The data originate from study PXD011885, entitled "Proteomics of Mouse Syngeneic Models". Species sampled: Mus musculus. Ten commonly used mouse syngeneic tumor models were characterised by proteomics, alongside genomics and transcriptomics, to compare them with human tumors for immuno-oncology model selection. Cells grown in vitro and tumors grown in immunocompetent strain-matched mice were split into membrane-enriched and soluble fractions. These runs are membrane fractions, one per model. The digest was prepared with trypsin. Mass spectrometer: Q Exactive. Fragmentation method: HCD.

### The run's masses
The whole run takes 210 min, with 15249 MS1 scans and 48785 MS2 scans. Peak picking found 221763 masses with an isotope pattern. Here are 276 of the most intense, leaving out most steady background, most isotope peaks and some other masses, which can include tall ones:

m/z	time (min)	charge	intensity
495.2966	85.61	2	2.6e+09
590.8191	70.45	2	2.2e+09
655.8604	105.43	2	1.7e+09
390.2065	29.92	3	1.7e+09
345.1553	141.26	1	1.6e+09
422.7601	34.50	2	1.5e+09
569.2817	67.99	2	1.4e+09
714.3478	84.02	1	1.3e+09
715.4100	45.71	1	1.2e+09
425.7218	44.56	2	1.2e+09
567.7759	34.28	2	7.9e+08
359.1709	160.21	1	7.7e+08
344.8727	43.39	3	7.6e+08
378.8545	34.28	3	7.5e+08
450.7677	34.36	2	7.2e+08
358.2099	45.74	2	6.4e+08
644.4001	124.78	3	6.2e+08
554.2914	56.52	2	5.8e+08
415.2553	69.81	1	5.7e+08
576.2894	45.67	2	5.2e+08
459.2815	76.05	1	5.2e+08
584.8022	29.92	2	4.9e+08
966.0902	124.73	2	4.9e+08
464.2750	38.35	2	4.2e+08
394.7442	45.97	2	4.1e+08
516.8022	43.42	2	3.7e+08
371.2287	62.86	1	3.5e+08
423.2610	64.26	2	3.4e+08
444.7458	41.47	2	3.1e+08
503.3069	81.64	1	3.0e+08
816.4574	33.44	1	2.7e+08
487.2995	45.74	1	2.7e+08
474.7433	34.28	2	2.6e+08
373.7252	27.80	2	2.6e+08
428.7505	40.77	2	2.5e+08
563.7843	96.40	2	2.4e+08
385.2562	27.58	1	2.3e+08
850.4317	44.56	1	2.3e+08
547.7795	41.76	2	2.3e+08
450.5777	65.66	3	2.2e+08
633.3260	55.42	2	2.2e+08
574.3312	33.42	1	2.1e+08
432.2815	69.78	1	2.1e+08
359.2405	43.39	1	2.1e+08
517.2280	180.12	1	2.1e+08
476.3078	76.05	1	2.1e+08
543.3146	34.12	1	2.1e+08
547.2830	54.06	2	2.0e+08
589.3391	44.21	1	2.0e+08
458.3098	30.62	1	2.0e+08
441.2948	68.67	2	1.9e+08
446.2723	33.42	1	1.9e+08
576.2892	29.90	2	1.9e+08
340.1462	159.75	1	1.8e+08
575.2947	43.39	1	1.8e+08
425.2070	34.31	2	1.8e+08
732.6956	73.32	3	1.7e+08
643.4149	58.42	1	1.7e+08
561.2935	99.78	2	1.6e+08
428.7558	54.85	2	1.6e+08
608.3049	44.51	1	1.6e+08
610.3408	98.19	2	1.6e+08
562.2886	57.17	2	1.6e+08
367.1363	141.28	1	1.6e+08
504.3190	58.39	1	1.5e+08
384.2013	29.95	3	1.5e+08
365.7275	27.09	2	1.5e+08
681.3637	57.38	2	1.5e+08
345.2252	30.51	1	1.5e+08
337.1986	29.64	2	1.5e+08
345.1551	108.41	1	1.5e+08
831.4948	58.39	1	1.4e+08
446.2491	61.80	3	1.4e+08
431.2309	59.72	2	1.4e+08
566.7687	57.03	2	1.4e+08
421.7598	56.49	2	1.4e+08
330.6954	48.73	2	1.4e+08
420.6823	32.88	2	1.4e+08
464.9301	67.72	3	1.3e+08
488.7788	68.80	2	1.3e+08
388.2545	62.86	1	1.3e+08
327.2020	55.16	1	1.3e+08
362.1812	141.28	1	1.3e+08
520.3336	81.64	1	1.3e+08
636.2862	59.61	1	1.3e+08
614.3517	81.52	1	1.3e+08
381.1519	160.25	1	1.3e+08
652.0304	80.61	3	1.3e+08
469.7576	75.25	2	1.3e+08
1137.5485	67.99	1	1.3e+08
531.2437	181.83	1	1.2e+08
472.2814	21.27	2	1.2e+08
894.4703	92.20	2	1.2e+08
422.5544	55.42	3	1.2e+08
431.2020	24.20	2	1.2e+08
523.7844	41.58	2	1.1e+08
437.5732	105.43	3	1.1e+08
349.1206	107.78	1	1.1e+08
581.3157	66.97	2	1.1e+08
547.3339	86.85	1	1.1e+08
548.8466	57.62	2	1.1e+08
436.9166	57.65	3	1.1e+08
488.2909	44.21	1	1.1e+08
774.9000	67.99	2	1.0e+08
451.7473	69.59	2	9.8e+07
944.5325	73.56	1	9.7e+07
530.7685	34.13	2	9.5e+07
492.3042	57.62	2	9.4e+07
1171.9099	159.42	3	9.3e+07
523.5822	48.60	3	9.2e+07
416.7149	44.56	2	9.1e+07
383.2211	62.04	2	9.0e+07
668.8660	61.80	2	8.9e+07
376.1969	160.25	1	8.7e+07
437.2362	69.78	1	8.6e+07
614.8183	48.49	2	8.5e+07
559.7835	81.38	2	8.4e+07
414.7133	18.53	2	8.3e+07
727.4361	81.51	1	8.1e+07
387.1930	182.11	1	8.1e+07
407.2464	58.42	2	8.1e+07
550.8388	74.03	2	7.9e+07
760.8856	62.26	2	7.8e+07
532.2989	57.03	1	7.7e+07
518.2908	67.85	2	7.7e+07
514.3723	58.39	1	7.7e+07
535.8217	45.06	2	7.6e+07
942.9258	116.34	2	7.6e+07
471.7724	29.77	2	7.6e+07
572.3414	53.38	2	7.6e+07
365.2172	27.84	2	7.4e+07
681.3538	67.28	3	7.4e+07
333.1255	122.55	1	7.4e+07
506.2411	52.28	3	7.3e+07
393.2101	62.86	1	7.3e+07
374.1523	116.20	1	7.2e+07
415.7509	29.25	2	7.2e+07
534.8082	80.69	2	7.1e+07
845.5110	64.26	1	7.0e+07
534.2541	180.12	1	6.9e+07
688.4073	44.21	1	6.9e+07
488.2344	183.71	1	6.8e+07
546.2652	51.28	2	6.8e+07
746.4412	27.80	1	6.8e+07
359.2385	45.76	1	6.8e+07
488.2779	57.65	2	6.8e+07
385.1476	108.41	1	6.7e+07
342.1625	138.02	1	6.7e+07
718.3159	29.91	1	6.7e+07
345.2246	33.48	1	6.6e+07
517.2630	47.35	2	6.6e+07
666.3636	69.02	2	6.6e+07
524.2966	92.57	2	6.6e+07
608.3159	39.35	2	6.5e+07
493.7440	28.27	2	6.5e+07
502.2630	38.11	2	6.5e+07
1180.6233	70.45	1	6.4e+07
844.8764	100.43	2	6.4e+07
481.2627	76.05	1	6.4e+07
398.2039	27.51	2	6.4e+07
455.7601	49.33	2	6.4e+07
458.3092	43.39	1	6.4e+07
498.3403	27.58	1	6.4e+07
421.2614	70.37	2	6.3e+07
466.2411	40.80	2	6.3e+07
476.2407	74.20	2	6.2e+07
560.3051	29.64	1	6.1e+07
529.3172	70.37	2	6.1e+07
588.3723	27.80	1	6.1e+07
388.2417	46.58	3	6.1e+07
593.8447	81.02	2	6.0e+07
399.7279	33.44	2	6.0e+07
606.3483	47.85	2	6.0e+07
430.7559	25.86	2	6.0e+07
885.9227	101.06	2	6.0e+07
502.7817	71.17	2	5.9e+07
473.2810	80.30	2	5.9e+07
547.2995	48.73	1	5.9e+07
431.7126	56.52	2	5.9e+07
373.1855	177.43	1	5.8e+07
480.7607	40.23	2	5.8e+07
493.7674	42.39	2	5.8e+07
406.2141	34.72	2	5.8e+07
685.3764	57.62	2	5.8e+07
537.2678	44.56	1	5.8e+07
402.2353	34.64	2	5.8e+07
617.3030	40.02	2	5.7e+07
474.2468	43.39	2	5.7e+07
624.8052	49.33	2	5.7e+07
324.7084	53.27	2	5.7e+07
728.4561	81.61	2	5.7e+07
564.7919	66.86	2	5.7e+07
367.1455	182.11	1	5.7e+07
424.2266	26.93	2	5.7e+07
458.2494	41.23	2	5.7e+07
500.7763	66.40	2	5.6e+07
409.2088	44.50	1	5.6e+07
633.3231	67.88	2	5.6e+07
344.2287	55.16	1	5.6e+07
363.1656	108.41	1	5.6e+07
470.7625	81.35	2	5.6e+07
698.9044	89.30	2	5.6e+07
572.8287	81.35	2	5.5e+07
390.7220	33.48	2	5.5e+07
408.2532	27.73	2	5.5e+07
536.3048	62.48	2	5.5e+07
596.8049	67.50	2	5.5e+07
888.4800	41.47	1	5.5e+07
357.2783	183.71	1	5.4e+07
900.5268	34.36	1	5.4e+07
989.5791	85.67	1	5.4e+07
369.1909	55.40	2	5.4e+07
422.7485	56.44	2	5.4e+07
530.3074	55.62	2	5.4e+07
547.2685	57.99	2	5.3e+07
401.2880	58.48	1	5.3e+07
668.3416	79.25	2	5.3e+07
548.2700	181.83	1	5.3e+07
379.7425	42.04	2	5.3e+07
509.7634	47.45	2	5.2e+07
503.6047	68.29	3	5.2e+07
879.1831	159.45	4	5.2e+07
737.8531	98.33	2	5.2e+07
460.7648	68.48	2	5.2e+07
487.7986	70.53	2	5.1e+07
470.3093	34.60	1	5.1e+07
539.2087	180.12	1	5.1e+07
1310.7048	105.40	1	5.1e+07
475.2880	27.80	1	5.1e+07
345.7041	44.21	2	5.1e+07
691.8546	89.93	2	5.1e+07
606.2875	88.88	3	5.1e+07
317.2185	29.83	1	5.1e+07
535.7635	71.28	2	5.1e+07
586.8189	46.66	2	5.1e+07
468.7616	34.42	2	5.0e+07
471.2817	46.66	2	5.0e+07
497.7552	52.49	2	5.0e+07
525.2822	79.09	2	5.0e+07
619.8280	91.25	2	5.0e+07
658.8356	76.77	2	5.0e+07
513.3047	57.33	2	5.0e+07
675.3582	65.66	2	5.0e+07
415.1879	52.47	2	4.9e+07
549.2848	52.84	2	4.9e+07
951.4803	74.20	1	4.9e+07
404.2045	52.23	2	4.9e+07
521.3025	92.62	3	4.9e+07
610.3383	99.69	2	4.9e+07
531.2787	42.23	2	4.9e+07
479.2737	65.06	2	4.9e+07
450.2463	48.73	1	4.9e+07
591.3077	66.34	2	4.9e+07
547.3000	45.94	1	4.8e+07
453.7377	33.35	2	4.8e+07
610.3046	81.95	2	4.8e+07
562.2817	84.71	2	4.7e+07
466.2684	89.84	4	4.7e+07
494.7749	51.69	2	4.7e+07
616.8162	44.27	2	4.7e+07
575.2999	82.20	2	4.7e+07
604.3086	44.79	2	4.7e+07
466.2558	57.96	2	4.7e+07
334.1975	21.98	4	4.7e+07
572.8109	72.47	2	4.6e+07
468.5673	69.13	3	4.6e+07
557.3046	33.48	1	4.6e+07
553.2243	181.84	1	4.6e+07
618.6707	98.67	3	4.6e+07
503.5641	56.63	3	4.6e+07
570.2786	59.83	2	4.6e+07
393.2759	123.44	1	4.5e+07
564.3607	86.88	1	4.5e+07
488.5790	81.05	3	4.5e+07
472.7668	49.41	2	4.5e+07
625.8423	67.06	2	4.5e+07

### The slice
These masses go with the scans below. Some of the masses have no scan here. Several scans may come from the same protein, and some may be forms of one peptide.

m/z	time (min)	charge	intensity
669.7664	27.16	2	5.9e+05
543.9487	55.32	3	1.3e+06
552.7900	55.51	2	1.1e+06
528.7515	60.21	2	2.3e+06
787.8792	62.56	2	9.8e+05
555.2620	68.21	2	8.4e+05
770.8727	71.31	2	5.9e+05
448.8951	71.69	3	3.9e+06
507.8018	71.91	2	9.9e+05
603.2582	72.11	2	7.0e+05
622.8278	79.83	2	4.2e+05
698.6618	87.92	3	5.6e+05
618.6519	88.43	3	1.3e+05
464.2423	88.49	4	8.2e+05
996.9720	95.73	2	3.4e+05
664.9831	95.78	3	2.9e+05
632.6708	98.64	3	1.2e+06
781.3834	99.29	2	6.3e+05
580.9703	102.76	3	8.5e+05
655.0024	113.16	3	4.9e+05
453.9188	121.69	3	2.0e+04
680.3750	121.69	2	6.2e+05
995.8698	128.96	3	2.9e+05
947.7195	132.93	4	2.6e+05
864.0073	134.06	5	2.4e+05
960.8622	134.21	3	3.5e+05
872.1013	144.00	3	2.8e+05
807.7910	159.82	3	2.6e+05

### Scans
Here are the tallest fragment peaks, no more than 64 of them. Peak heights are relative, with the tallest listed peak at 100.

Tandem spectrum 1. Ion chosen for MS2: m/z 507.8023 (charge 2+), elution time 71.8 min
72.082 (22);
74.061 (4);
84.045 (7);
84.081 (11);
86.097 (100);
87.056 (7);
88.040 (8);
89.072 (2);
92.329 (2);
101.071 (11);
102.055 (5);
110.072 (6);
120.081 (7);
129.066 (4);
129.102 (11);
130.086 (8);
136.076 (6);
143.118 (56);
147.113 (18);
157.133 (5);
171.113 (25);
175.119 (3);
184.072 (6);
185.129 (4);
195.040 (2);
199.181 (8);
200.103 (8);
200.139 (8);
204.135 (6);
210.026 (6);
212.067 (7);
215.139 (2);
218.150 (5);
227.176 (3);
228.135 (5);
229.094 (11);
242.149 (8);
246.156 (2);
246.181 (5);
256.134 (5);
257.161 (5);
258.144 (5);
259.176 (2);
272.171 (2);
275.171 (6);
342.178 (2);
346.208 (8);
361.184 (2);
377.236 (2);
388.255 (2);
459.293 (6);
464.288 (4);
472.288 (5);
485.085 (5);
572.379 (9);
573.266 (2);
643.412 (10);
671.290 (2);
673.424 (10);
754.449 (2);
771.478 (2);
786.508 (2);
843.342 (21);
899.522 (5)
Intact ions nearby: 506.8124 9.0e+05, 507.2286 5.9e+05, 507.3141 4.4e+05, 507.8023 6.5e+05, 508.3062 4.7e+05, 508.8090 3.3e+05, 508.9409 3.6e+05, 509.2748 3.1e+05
First choice: NNLTALIQK, probability 0.99
Protein: Nesprin-2 (Syne2, Q6ZWQ0)
Identified fragments:
  74.06 immonium T
  84.05 immonium Q-17
  84.08 immonium K-17
  86.10 immonium L/I
  87.06 a1
  101.07 immonium Q
  129.10 y1-18
  130.09 y1-17
  147.11 y1
  212.07 b2-17
  229.09 b2
  257.16 y2-18
  258.14 y2-17
  275.17 y2
  342.18 b3
  388.26 y3
  572.38 y5
  673.42 y6
  786.51 y7
Probable second peptide in the scan: LGAQALLGAAK/2 at m/z 506.81, with b2 171.11, y2 218.15, b3 242.15, y4 346.21, y5 459.29, y7 643.41, y8 771.48

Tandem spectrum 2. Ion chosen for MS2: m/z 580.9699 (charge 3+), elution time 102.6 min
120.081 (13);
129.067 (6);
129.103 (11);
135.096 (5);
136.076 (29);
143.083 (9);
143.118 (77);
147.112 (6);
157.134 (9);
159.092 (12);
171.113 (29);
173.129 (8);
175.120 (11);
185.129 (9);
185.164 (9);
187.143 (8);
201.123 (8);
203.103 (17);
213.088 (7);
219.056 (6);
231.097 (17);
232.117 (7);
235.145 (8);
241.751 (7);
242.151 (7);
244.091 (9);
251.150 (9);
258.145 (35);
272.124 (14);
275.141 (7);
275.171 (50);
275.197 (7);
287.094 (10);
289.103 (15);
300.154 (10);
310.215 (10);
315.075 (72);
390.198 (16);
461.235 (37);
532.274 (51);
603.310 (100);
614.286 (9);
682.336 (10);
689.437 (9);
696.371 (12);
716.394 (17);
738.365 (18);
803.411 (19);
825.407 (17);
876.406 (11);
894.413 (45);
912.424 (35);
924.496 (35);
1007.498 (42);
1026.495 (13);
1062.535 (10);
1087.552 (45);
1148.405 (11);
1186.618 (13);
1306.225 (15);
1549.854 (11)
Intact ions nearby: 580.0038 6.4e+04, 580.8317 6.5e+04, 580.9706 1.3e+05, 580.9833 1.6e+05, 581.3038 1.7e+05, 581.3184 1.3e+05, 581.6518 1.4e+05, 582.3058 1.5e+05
First choice: TEWAHLSSLLAAADQK, probability 0.99
Protein: Nesprin-2 (Syne2, Q6ZWQ0)
Identified fragments:
  129.10 y1-18
  143.08 int(AA)
  147.11 y1
  157.13 int(LA-28)
  159.09 immonium W
  173.13 int(LS-28)
  185.13 int(LA)
  201.12 int(LS)
  203.10 a2
  213.09 b2-18
  231.10 b2
  244.09 int(DQ)
  251.15 int(HL)
  258.15 y2-17
  275.17 y2
  390.20 y3
  461.24 y4
  532.27 y5
  603.31 y6
  716.39 y7
  894.41 b8-18
  912.42 b8
  1007.50 b9-18
Probable second peptide in the scan: GLEAALVYVENAHVAGK/3 at m/z 580.98, with b2 171.11, b3 300.15, y9 924.50, y10 1087.55, y11 1186.62

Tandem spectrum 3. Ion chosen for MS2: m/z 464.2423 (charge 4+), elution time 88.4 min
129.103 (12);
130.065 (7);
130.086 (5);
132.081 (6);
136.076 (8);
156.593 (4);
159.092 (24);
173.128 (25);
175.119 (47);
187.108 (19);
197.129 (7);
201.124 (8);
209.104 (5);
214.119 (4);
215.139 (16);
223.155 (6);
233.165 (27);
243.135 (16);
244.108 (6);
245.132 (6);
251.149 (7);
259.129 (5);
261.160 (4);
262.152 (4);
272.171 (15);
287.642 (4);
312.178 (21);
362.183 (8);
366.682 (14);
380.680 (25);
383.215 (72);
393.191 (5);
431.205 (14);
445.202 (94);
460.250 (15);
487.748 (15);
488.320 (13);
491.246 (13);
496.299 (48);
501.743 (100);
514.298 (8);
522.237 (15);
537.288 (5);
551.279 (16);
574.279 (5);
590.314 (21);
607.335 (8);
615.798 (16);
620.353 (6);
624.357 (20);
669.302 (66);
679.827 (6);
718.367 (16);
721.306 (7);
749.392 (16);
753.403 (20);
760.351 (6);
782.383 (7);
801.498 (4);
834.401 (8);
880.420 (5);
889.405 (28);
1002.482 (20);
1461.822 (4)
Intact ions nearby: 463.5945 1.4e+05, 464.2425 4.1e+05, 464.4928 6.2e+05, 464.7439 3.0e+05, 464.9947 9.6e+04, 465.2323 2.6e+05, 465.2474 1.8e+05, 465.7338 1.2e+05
First choice: HLEHGWELVEQLAHR, probability 0.99
Protein: Nesprin-2 (Syne2, Q6ZWQ0)
Identified fragments:
  156.59 y2^2
  159.09 immonium W
  175.12 y1
  209.10 int(AH)
  215.14 int(LE-28)
  223.16 a2
  243.14 int(LE)
  244.11 int(GW)
  251.15 b2
  259.13 b4^2
  287.64 b5^2
  312.18 y2
  362.18 b3-18
  380.68 b6^2
  383.22 y3
  445.20 b7^2
  491.25 b12^3
  496.30 y4
  501.74 b8^2
  551.28 b9^2
  574.28 b5
  607.34 y5-17
  615.80 b10^2
  624.36 y5
  679.83 b11^2
  753.40 y6
  760.35 b6
  889.41 b7
  1002.48 b8

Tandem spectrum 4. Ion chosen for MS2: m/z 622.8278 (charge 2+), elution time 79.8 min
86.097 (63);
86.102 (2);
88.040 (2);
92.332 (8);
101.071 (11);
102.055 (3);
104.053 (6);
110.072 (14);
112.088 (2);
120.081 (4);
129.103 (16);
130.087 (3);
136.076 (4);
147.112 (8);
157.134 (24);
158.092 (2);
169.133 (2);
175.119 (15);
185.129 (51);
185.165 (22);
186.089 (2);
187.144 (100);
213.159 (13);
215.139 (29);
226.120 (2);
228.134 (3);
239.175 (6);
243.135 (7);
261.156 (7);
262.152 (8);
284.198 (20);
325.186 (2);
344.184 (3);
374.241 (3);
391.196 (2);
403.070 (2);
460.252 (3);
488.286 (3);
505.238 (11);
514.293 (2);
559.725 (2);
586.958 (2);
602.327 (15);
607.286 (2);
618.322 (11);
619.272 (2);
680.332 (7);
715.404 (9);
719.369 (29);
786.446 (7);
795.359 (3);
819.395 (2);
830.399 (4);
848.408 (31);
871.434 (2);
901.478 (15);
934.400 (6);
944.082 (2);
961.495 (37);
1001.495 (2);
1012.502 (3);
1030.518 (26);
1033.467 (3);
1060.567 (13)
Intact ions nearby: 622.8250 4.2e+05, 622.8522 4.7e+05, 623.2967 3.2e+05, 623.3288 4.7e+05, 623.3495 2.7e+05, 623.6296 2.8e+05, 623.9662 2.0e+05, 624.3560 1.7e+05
First choice: TLEDAINNLNK, probability 0.99
Protein: Nesprin-2 (Syne2, Q6ZWQ0)
Identified fragments:
  86.10 immonium L/I
  88.04 immonium D
  102.06 immonium E
  129.10 y1-18
  130.09 y1-17
  147.11 y1
  187.14 a2
  215.14 b2
  228.13 int(IN)
  243.14 int(LE)
  261.16 y2
  344.18 b3
  374.24 y3
  488.29 y4
  602.33 y5
  715.40 y6
  786.45 y7
  901.48 y8
  1012.50 y9-18
  1030.52 y9
Probable second peptide in the scan: ALVLETLNESR/2 at m/z 622.85, with y1 175.12, b2 185.13, y2 262.15, b3 284.20, y3 391.20, y4 505.24, y5 618.32, y6 719.37, y7 848.41, y8 961.50, y9 1060.57

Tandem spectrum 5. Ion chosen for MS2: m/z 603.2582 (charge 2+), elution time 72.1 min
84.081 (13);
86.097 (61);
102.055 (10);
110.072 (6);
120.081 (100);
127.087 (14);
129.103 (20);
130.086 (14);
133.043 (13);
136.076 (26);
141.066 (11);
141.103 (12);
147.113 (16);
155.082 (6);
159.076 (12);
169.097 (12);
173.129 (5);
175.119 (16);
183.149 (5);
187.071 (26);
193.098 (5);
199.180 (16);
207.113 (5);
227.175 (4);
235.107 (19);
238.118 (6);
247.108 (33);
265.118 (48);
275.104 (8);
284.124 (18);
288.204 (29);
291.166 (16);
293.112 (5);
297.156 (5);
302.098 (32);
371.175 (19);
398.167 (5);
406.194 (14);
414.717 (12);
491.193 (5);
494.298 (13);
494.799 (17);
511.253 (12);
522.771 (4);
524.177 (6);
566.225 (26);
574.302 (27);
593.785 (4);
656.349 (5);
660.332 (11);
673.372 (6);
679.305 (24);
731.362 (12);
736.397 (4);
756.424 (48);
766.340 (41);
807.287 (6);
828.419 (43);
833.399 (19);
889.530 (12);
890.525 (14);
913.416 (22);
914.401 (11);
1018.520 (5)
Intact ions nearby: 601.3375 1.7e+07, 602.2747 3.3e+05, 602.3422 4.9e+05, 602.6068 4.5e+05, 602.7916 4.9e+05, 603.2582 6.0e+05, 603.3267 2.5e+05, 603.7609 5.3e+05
First choice: EYFSLC(+57.02)DGSK, probability 0.90
Protein: Nesprin-2 (Syne2, Q6ZWQ0)
Identified fragments:
  84.08 immonium K-17
  86.10 immonium L/I
  102.06 a1
  120.08 immonium F
  129.10 y1-18
  130.09 y1-17
  133.04 immonium C(cam)
  136.08 immonium Y
  147.11 y1
  265.12 a2
  275.10 b2-18
  291.17 y3
  293.11 b2
  406.19 y4
  511.25 int(YFSL)
  566.23 y5
  679.31 y6
  766.34 y7
  913.42 y8

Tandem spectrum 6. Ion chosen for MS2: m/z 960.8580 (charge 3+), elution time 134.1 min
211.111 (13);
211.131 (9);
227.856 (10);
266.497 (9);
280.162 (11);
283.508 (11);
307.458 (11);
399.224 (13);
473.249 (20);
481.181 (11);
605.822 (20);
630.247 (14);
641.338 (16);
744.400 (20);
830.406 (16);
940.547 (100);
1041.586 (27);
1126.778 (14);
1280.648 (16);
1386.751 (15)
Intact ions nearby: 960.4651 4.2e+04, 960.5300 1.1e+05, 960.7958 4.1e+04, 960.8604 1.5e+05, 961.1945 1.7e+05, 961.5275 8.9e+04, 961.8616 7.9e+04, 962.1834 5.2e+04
First choice: LTLSLNSPGQQAAIVDMVTPAAELQAIK isolated at M+1, probability 0.60
Protein: Nesprin-2 (Syne2, Q6ZWQ0), if the peptide is right
Identified fragments:
  399.22 int(AIVD)
  940.55 y9
  1041.59 y10
  1386.75 y13

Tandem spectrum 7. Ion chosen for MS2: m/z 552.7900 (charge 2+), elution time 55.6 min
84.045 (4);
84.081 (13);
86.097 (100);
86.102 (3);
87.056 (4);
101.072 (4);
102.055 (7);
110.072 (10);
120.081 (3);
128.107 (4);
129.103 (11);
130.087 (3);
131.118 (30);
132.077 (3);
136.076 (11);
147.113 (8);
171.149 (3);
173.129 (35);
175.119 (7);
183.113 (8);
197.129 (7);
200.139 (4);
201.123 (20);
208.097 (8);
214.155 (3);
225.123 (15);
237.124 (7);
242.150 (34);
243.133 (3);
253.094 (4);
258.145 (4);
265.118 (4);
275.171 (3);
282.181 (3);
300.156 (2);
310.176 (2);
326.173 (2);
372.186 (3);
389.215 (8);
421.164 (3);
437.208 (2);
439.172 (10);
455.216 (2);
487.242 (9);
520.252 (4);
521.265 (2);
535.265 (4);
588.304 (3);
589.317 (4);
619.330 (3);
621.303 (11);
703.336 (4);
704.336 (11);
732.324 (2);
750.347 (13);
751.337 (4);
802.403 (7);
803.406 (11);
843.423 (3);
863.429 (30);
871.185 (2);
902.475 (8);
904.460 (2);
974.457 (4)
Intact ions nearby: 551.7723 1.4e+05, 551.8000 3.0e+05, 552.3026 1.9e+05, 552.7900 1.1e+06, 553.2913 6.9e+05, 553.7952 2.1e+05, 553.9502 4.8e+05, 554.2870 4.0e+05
First choice: LQLETMNQK, probability 0.99
Protein: Nesprin-2 (Syne2, Q6ZWQ0)
Identified fragments:
  84.05 immonium E-18
  84.08 immonium K-17
  86.10 immonium L/I
  87.06 immonium N
  101.07 immonium Q
  102.06 immonium E
  129.10 y1-18
  130.09 y1-17
  147.11 y1
  214.16 a2
  225.12 b2-17
  242.15 b2
  243.13 int(LE)
  258.15 y2-17
  275.17 y2
  372.19 y3-17
  389.22 y3
  487.24 y8-18^2
  520.25 y4
  621.30 y5
  750.35 y6
  863.43 y7
  974.46 y8-17

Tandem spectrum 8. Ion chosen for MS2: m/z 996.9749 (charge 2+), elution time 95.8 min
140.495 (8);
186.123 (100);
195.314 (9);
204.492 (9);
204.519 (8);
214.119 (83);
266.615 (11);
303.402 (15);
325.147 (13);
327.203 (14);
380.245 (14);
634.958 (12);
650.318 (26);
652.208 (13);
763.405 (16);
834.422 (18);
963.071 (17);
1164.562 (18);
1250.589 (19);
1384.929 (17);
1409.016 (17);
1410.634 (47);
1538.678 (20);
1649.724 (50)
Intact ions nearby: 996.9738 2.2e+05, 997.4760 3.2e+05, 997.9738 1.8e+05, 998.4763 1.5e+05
First choice: NVIQQC(+57.02)EDTAALWESTK, probability 0.99
Protein: Nesprin-2 (Syne2, Q6ZWQ0)
Identified fragments:
  186.12 a2
  214.12 b2
  327.20 b3
  650.32 y5
  763.41 y6
  834.42 y7
  1250.59 y11
  1410.63 y12
  1538.68 y13
  1649.72 y14-17

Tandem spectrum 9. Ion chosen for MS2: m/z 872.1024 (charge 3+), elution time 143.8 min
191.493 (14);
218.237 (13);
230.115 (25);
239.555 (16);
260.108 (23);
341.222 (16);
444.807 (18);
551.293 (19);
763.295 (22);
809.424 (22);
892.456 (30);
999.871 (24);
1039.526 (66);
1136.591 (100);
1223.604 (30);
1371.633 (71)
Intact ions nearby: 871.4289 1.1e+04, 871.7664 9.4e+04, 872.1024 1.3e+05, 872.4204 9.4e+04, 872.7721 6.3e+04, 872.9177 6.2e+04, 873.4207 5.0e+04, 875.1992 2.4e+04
First choice: TQMGMTESLLNALSPSDSLEIFTK isolated at M+1, probability 0.60
Protein: Nesprin-2 (Syne2, Q6ZWQ0), if the peptide is right
Identified fragments:
  230.12 b2
  260.11 int(QM)
  809.42 y15-17^2
  1039.53 y9
  1136.59 y10
  1223.60 y11

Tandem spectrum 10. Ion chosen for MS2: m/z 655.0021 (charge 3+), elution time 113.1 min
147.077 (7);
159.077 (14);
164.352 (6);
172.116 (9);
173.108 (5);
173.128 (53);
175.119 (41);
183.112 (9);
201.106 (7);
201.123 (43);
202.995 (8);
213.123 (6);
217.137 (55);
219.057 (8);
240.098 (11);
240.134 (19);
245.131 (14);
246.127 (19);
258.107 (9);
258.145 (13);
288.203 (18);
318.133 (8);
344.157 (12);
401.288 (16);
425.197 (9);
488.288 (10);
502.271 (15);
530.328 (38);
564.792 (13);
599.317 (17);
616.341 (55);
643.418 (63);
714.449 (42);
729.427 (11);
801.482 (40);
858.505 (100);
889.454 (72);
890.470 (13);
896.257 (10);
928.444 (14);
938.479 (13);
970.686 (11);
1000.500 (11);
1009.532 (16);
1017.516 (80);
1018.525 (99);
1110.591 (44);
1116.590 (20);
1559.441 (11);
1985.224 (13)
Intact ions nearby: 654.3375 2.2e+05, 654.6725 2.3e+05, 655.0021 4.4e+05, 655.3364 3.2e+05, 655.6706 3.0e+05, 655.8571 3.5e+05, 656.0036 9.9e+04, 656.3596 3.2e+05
First choice: ASVTESLEQC(+57.02)GSALELLR, probability 0.99
Protein: Nesprin-2 (Syne2, Q6ZWQ0)
Identified fragments:
  159.08 b2
  173.13 int(VT-28)
  175.12 y1
  183.11 int(VT-18)
  201.12 int(VT)
  240.10 int(EQ-18)
  240.13 b3-18
  258.11 int(EQ)
  258.15 b3
  288.20 y2
  401.29 y3
  530.33 y4
  564.79 y10-18^2
  643.42 y5
  714.45 y6
  801.48 y7
  858.51 y8

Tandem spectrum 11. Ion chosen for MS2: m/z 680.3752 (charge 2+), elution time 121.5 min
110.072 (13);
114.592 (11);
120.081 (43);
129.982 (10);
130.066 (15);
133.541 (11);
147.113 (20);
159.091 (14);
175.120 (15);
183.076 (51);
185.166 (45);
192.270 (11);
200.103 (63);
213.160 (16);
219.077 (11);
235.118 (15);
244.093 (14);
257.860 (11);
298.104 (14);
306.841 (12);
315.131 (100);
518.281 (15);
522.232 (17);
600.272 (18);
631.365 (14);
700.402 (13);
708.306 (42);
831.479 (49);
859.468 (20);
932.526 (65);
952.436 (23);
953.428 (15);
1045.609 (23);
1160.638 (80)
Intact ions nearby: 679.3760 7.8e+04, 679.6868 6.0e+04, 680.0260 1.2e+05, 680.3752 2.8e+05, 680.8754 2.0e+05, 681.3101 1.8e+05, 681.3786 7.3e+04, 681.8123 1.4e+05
First choice: AQDLTSLLEELK, probability 0.99
Protein: Nesprin-2 (Syne2, Q6ZWQ0)
Identified fragments:
  147.11 y1
  183.08 b2-17
  200.10 b2
  244.09 int(QD)
  298.10 b3-17
  315.13 b3
  518.28 y4
  631.37 y5
  831.48 y7
  932.53 y8
  1045.61 y9
  1160.64 y10

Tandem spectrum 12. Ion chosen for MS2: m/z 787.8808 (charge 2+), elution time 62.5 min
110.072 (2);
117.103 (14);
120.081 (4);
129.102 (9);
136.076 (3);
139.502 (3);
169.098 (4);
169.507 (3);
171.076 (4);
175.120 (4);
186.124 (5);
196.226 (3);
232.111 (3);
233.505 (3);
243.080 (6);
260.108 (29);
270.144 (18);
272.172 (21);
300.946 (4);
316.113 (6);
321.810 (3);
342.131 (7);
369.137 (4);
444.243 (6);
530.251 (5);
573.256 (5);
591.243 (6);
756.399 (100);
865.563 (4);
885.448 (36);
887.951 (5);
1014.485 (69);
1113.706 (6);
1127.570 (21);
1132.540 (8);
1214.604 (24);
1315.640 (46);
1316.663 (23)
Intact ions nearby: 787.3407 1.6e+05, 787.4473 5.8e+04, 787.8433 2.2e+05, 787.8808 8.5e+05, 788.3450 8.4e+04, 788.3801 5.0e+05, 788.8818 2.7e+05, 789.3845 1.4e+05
First choice: VC(+57.02)TSLEEPSNSVPR, probability 0.99
Protein: Nesprin-2 (Syne2, Q6ZWQ0)
Identified fragments:
  175.12 y1
  232.11 a2
  260.11 b2
  272.17 y2
  756.40 y7
  885.45 y8
  1014.49 y9
  1127.57 y10
  1214.60 y11
  1315.64 y12

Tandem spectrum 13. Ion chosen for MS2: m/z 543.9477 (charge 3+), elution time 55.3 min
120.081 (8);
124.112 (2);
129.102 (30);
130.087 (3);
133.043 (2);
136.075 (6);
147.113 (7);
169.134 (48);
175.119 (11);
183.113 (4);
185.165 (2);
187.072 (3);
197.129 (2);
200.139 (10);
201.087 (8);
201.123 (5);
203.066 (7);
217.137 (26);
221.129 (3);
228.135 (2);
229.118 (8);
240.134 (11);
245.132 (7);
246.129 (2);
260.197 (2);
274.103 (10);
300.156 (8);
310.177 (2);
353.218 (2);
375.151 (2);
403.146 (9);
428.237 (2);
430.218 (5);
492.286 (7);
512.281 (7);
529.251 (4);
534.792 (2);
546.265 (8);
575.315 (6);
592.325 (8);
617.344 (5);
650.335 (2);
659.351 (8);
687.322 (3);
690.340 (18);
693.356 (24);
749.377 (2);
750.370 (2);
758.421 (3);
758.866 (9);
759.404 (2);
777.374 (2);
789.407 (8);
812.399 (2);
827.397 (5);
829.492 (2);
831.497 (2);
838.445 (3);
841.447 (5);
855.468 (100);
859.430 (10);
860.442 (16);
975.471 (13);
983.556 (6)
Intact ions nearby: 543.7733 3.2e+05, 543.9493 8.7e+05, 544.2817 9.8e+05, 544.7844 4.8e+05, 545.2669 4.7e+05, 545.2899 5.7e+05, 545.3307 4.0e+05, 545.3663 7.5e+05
First choice: LMSDAEKPVLNQER, probability 0.99
Protein: Nesprin-2 (Syne2, Q6ZWQ0)
Identified fragments:
  169.13 int(PV-28)
  175.12 y1
  187.07 int(DA)
  197.13 int(PV)
  200.14 int(LN-28)
  201.09 int(AE)
  203.07 int(SD)
  217.14 a2
  228.14 int(LN)
  245.13 b2
  274.10 int(SDA)
  403.15 int(SDAE)
  428.24 y7^2
  492.29 y8^2
  546.27 y4
  592.33 y10^2
  659.35 y5
  693.36 y12^2
  750.37 y13-17^2
  758.42 y6
  838.45 y7-17
  855.47 y7
  983.56 y8

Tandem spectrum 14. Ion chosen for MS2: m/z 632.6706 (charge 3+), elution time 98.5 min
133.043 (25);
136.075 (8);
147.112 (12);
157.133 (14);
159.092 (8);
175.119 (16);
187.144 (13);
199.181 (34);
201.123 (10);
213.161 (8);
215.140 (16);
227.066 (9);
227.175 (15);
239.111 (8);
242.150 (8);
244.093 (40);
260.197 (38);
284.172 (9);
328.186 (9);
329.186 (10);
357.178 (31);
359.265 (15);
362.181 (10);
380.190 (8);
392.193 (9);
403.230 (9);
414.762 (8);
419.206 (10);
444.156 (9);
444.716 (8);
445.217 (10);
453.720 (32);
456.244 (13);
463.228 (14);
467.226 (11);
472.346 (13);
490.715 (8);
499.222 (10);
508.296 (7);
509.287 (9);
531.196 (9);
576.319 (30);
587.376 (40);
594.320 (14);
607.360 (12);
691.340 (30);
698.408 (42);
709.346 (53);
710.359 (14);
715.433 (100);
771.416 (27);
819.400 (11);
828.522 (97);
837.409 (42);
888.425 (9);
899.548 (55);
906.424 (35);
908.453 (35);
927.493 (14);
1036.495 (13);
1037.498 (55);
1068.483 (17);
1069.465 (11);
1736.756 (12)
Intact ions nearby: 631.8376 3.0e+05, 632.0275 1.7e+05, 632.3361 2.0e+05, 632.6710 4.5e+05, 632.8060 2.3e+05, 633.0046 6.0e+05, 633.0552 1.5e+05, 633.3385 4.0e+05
First choice: ELHTLDQC(+57.02)AIQDIVLK, probability 0.99
Protein: Nesprin-2 (Syne2, Q6ZWQ0)
Identified fragments:
  133.04 immonium C(cam)
  147.11 y1
  213.16 int(IV)
  215.14 a2
  239.11 int(HT)
  242.15 int(IQ)
  244.09 int(DQ)
  260.20 y2
  328.19 int(DIV)
  357.18 int(LDQ)
  359.27 y3
  362.18 b3-18
  380.19 b3
  414.76 y7^2
  419.21 b7^2
  456.24 int(QDIV)
  463.23 b4-18
  467.23 int(HTLD)
  472.35 y4
  490.72 b8-17^2
  499.22 b8^2
  576.32 b5-18
  587.38 y5
  594.32 b5
  691.34 b6-18
  698.41 y6-17
  709.35 b6
  715.43 y6
  819.40 b7-18
  828.52 y7
  837.41 b7
  899.55 y8
  1068.48 b9

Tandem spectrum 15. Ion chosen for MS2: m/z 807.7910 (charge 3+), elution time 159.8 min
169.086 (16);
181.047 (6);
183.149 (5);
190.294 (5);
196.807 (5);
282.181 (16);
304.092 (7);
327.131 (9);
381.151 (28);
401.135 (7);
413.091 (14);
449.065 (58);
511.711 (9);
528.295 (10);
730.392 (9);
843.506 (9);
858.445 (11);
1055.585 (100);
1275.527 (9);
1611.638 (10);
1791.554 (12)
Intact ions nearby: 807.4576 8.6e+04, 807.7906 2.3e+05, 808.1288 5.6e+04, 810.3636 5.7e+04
First choice: NTMAELVVPIALLPDNILSQIR isolated at M+1, probability 0.55
Protein: Nesprin-2 (Syne2, Q6ZWQ0), if the peptide is right
Identified fragments:
  282.18 int(PIA)
  327.13 int(PDN)
  528.30 y9^2
  843.51 y7
  858.45 b8
  1055.59 y9

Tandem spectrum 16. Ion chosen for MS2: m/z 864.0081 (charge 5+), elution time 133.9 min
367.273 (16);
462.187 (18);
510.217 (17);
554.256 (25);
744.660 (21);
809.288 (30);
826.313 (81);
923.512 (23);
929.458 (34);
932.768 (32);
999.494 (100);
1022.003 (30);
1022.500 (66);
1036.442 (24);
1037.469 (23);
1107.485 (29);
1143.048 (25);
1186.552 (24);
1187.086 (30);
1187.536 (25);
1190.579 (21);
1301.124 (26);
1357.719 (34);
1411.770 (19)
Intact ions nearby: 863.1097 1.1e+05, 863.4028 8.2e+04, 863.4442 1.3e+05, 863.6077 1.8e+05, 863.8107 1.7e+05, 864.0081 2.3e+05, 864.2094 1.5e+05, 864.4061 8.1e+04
First choice: QAEHC(+57.02)EAPLAQETFTDLSNQWDSTLHLANTYLSHQEK isolated at M+3, probability 0.60
Protein: Nesprin-2 (Syne2, Q6ZWQ0), if the peptide is right
Identified fragments:
  462.19 b8^2
  510.22 b9-17^2
  809.29 b7-17
  826.31 b7
  1022.00 y17^2
  1022.50 y17^2 13C
  1036.44 b9
  1107.49 b10
  1143.05 y19^2
  1186.55 y20^2
  1190.58 y10

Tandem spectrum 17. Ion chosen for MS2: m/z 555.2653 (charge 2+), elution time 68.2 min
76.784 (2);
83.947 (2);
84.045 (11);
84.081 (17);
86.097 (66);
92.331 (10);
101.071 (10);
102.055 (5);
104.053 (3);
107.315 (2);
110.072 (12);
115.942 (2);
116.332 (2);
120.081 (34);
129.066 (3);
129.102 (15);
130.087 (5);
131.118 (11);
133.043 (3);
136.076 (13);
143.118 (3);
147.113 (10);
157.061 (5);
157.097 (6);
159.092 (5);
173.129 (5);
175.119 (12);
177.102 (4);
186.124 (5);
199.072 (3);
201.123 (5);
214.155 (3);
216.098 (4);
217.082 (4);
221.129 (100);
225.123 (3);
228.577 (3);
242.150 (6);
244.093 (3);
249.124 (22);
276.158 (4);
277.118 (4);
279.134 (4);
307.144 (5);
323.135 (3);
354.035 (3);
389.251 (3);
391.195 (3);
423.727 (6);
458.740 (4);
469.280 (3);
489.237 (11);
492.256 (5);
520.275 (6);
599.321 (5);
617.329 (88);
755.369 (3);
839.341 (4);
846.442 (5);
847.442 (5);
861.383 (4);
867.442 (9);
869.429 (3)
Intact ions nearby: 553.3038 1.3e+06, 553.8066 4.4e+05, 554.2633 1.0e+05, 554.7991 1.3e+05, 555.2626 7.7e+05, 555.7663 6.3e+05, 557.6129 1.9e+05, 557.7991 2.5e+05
First choice: TFEDPPFEK, probability 0.98
Protein: Nesprin-2 (Syne2, Q6ZWQ0)
Identified fragments:
  84.05 immonium E-18
  84.08 immonium K-17
  102.06 immonium E
  120.08 immonium F
  129.10 y1-18
  130.09 y1-17
  147.11 y1
  221.13 a2
  249.12 b2
  276.16 y2
  277.12 int(FE)
  520.28 y4
  599.32 y5-18
  617.33 y5

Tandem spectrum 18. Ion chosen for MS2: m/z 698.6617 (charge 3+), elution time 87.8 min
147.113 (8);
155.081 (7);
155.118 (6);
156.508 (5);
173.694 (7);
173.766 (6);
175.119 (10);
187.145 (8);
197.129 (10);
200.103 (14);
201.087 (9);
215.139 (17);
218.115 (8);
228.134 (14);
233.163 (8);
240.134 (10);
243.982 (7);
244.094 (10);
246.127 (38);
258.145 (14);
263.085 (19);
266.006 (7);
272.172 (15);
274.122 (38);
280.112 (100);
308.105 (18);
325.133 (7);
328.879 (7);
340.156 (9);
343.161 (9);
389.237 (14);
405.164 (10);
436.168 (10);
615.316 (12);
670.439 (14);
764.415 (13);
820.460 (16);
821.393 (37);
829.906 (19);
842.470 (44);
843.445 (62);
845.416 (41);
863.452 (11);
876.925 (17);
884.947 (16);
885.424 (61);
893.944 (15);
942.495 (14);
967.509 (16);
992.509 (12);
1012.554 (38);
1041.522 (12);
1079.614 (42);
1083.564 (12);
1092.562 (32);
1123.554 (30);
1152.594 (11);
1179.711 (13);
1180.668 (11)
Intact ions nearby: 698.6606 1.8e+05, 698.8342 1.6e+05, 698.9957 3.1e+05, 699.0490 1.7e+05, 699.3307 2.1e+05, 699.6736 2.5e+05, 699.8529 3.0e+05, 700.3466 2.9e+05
First choice: C(+57.02)FQQATEHSELTC(+57.02)LLEK, probability 0.90
Protein: Nesprin-2 (Syne2, Q6ZWQ0)
Identified fragments:
  147.11 y1
  258.15 y2-18
  280.11 a2
  308.11 b2
  389.24 y3
  436.17 b3
  615.32 y10^2
  821.39 y14-17^2
  829.91 y14^2
  884.95 y15-18^2
  885.42 y15-17^2
  893.94 y15^2
  1092.56 y9

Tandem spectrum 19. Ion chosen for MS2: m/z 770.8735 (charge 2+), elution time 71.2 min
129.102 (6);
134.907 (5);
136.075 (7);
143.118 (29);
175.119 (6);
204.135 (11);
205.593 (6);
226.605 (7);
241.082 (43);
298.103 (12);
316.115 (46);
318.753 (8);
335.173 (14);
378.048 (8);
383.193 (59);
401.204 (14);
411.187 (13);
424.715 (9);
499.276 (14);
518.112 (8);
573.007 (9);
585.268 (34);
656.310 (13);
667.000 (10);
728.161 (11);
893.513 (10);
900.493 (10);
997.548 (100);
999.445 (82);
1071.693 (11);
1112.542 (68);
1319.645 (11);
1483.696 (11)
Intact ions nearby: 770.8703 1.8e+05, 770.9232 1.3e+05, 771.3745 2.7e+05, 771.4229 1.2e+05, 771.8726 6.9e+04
First choice: EEGIISQQASYMGK, probability 0.99
Protein: Nesprin-2 (Syne2, Q6ZWQ0)
Identified fragments:
  129.10 y1-18
  136.08 immonium Y
  204.14 y2
  241.08 b2-18
  298.10 b3-18
  316.12 b3
  335.17 y3
  411.19 b4-18
  585.27 y5
  656.31 y6
  999.45 y9
  1112.54 y10

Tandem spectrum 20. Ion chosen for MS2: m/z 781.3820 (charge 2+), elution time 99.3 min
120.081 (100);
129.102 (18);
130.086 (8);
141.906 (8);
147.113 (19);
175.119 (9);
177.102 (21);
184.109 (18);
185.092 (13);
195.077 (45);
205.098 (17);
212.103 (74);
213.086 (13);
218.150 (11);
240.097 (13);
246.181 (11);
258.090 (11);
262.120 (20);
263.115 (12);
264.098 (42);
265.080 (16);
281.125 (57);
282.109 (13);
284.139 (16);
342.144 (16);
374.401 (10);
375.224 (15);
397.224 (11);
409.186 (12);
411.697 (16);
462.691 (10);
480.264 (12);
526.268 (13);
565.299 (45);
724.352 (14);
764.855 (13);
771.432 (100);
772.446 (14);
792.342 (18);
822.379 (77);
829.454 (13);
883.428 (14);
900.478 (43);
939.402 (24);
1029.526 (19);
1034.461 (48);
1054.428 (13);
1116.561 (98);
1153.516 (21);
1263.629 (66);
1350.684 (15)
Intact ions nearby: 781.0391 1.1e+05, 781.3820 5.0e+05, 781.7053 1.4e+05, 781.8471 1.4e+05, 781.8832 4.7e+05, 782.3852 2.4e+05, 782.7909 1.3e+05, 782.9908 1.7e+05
First choice: NPSFSEEPWLEVK, probability 0.99
Protein: Nesprin-2 (Syne2, Q6ZWQ0)
Identified fragments:
  120.08 immonium F
  129.10 y1-18
  130.09 y1-17
  147.11 y1
  184.11 a2
  185.09 int(PS)
  195.08 b2-17
  212.10 b2
  246.18 y2
  281.13 b3-18
  282.11 b3-17
  284.14 int(PW)
  375.22 y3
  397.22 int(PWL)
  526.27 int(EPWL)
  724.35 y12^2
  771.43 y6
  900.48 y7
  1029.53 y8
  1116.56 y9
  1263.63 y10
Probable second peptide in the scan: GFGFVDFNSEEDAK/2 at m/z 781.35, with b2 205.10, y2 218.15, b3 262.12, b4 409.19, y7 792.34, y8 939.40, y9 1054.43

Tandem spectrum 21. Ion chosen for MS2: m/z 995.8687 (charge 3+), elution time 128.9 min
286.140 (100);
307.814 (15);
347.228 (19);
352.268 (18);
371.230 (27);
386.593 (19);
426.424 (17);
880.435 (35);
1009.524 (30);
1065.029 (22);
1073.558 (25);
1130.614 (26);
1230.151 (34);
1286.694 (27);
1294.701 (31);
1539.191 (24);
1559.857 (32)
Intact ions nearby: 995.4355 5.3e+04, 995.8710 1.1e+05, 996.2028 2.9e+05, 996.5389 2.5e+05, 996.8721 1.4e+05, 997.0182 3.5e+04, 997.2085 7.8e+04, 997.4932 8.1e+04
First choice: VADIQSLLQSNEKPLELQVMESSVLSK, probability 0.90
Protein: Nesprin-2 (Syne2, Q6ZWQ0)
Identified fragments:
  286.14 b3
  347.23 y3
  880.44 y8
  1009.52 y18^2
  1065.03 y19-17^2
  1073.56 y19^2
  1230.15 y22^2

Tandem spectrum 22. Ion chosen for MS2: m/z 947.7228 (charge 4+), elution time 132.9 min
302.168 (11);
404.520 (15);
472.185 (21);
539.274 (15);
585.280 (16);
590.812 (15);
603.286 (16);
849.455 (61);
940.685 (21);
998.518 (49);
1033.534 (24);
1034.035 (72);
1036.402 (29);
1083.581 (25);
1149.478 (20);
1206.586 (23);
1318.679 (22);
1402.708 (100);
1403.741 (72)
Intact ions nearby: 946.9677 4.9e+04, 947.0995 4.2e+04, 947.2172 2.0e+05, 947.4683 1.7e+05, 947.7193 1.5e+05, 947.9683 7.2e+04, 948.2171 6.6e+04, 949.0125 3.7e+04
First choice: EC(+57.02)SLLC(+57.02)ASDLPLC(+57.02)TVAVQDLHPVEIDGVYQNLR isolated at M+3, probability 0.60
Protein: Nesprin-2 (Syne2, Q6ZWQ0), if the peptide is right
Identified fragments:
  472.19 b4-18
  585.28 b5-18
  603.29 b5
  849.46 y7
  1033.53 y18^2
  1034.04 y18^2 13C
  1036.40 b9
  1149.48 b10
  1318.68 y23^2
  1402.71 y12

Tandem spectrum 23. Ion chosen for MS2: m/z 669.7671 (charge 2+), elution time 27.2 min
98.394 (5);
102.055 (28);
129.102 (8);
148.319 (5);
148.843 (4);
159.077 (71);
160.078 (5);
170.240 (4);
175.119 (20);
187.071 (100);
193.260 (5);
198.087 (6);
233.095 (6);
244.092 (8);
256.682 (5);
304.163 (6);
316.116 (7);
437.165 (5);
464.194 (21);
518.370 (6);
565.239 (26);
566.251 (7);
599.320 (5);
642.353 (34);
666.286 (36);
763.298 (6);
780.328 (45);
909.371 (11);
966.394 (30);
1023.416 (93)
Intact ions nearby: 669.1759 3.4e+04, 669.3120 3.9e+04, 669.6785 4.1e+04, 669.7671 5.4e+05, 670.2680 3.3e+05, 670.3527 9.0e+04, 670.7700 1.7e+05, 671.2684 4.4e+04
First choice: DAEGGENTTC(+57.02)ER, probability 0.99
Protein: Nesprin-2 (Syne2, Q6ZWQ0)
Identified fragments:
  102.06 immonium E
  159.08 a2
  175.12 y1
  187.07 b2
  244.09 int(EN)
  304.16 y2
  316.12 b3
  464.19 y3
  565.24 y4
  666.29 y5
  763.30 y6-17
  780.33 y6
  909.37 y7
  966.39 y8
  1023.42 y9

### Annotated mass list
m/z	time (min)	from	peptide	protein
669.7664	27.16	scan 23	DAEGGENTTC(+57.02)ER	Syne2
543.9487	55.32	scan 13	LMSDAEKPVLNQER	Syne2
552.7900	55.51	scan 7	LQLETMNQK	Syne2
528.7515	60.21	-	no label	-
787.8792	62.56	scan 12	VC(+57.02)TSLEEPSNSVPR	Syne2
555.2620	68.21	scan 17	TFEDPPFEK	Syne2
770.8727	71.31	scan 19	EEGIISQQASYMGK	Syne2
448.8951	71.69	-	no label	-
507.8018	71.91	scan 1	NNLTALIQK	Syne2
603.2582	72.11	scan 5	EYFSLC(+57.02)DGSK	Syne2
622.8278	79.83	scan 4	TLEDAINNLNK	Syne2
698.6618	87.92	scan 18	C(+57.02)FQQATEHSELTC(+57.02)LLEK	Syne2
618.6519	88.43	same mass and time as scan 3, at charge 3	HLEHGWELVEQLAHR	Syne2
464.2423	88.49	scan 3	HLEHGWELVEQLAHR	Syne2
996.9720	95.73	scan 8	NVIQQC(+57.02)EDTAALWESTK	Syne2
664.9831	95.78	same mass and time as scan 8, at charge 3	NVIQQC(+57.02)EDTAALWESTK	Syne2
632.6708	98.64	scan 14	ELHTLDQC(+57.02)AIQDIVLK	Syne2
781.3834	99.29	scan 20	NPSFSEEPWLEVK	Syne2
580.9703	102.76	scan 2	TEWAHLSSLLAAADQK	Syne2
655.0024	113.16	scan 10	ASVTESLEQC(+57.02)GSALELLR	Syne2
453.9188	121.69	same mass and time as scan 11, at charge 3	AQDLTSLLEELK	Syne2
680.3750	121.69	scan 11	AQDLTSLLEELK	Syne2
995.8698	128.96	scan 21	VADIQSLLQSNEKPLELQVMESSVLSK	Syne2
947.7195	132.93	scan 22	EC(+57.02)SLLC(+57.02)ASDLPLC(+57.02)TVAVQDLHPVEIDGVYQNLR isolated at M+3 (uncertain)	Syne2, if the peptide is right
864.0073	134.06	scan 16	QAEHC(+57.02)EAPLAQETFTDLSNQWDSTLHLANTYLSHQEK isolated at M+3 (uncertain)	Syne2, if the peptide is right
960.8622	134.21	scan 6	LTLSLNSPGQQAAIVDMVTPAAELQAIK isolated at M+1 (uncertain)	Syne2, if the peptide is right
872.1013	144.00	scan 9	TQMGMTESLLNALSPSDSLEIFTK isolated at M+1 (uncertain)	Syne2, if the peptide is right
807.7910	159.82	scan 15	NTMAELVVPIALLPDNILSQIR isolated at M+1 (uncertain)	Syne2, if the peptide is right

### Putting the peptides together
- Scans 1, 2, 3, 4, 5, 7, 8, 10, 11, 12, 13, 14, 17, 18, 19, 20, 21 and 23: 18 peptides of Nesprin-2 (Syne2, Q6ZWQ0). These scans cover residues 1182-1195, 1273-1302, 1305-1313, 1380-1391, 1494-1528, 1535-1557, 1600-1608, 1690-1716, 2182-2193, 2205-2217, 2261-2270, 2569-2584, 2592-2606, 2608-2624 and 2691-2701 of its 6874 residues. Scans 6, 9, 15, 16 and 22 may belong here too.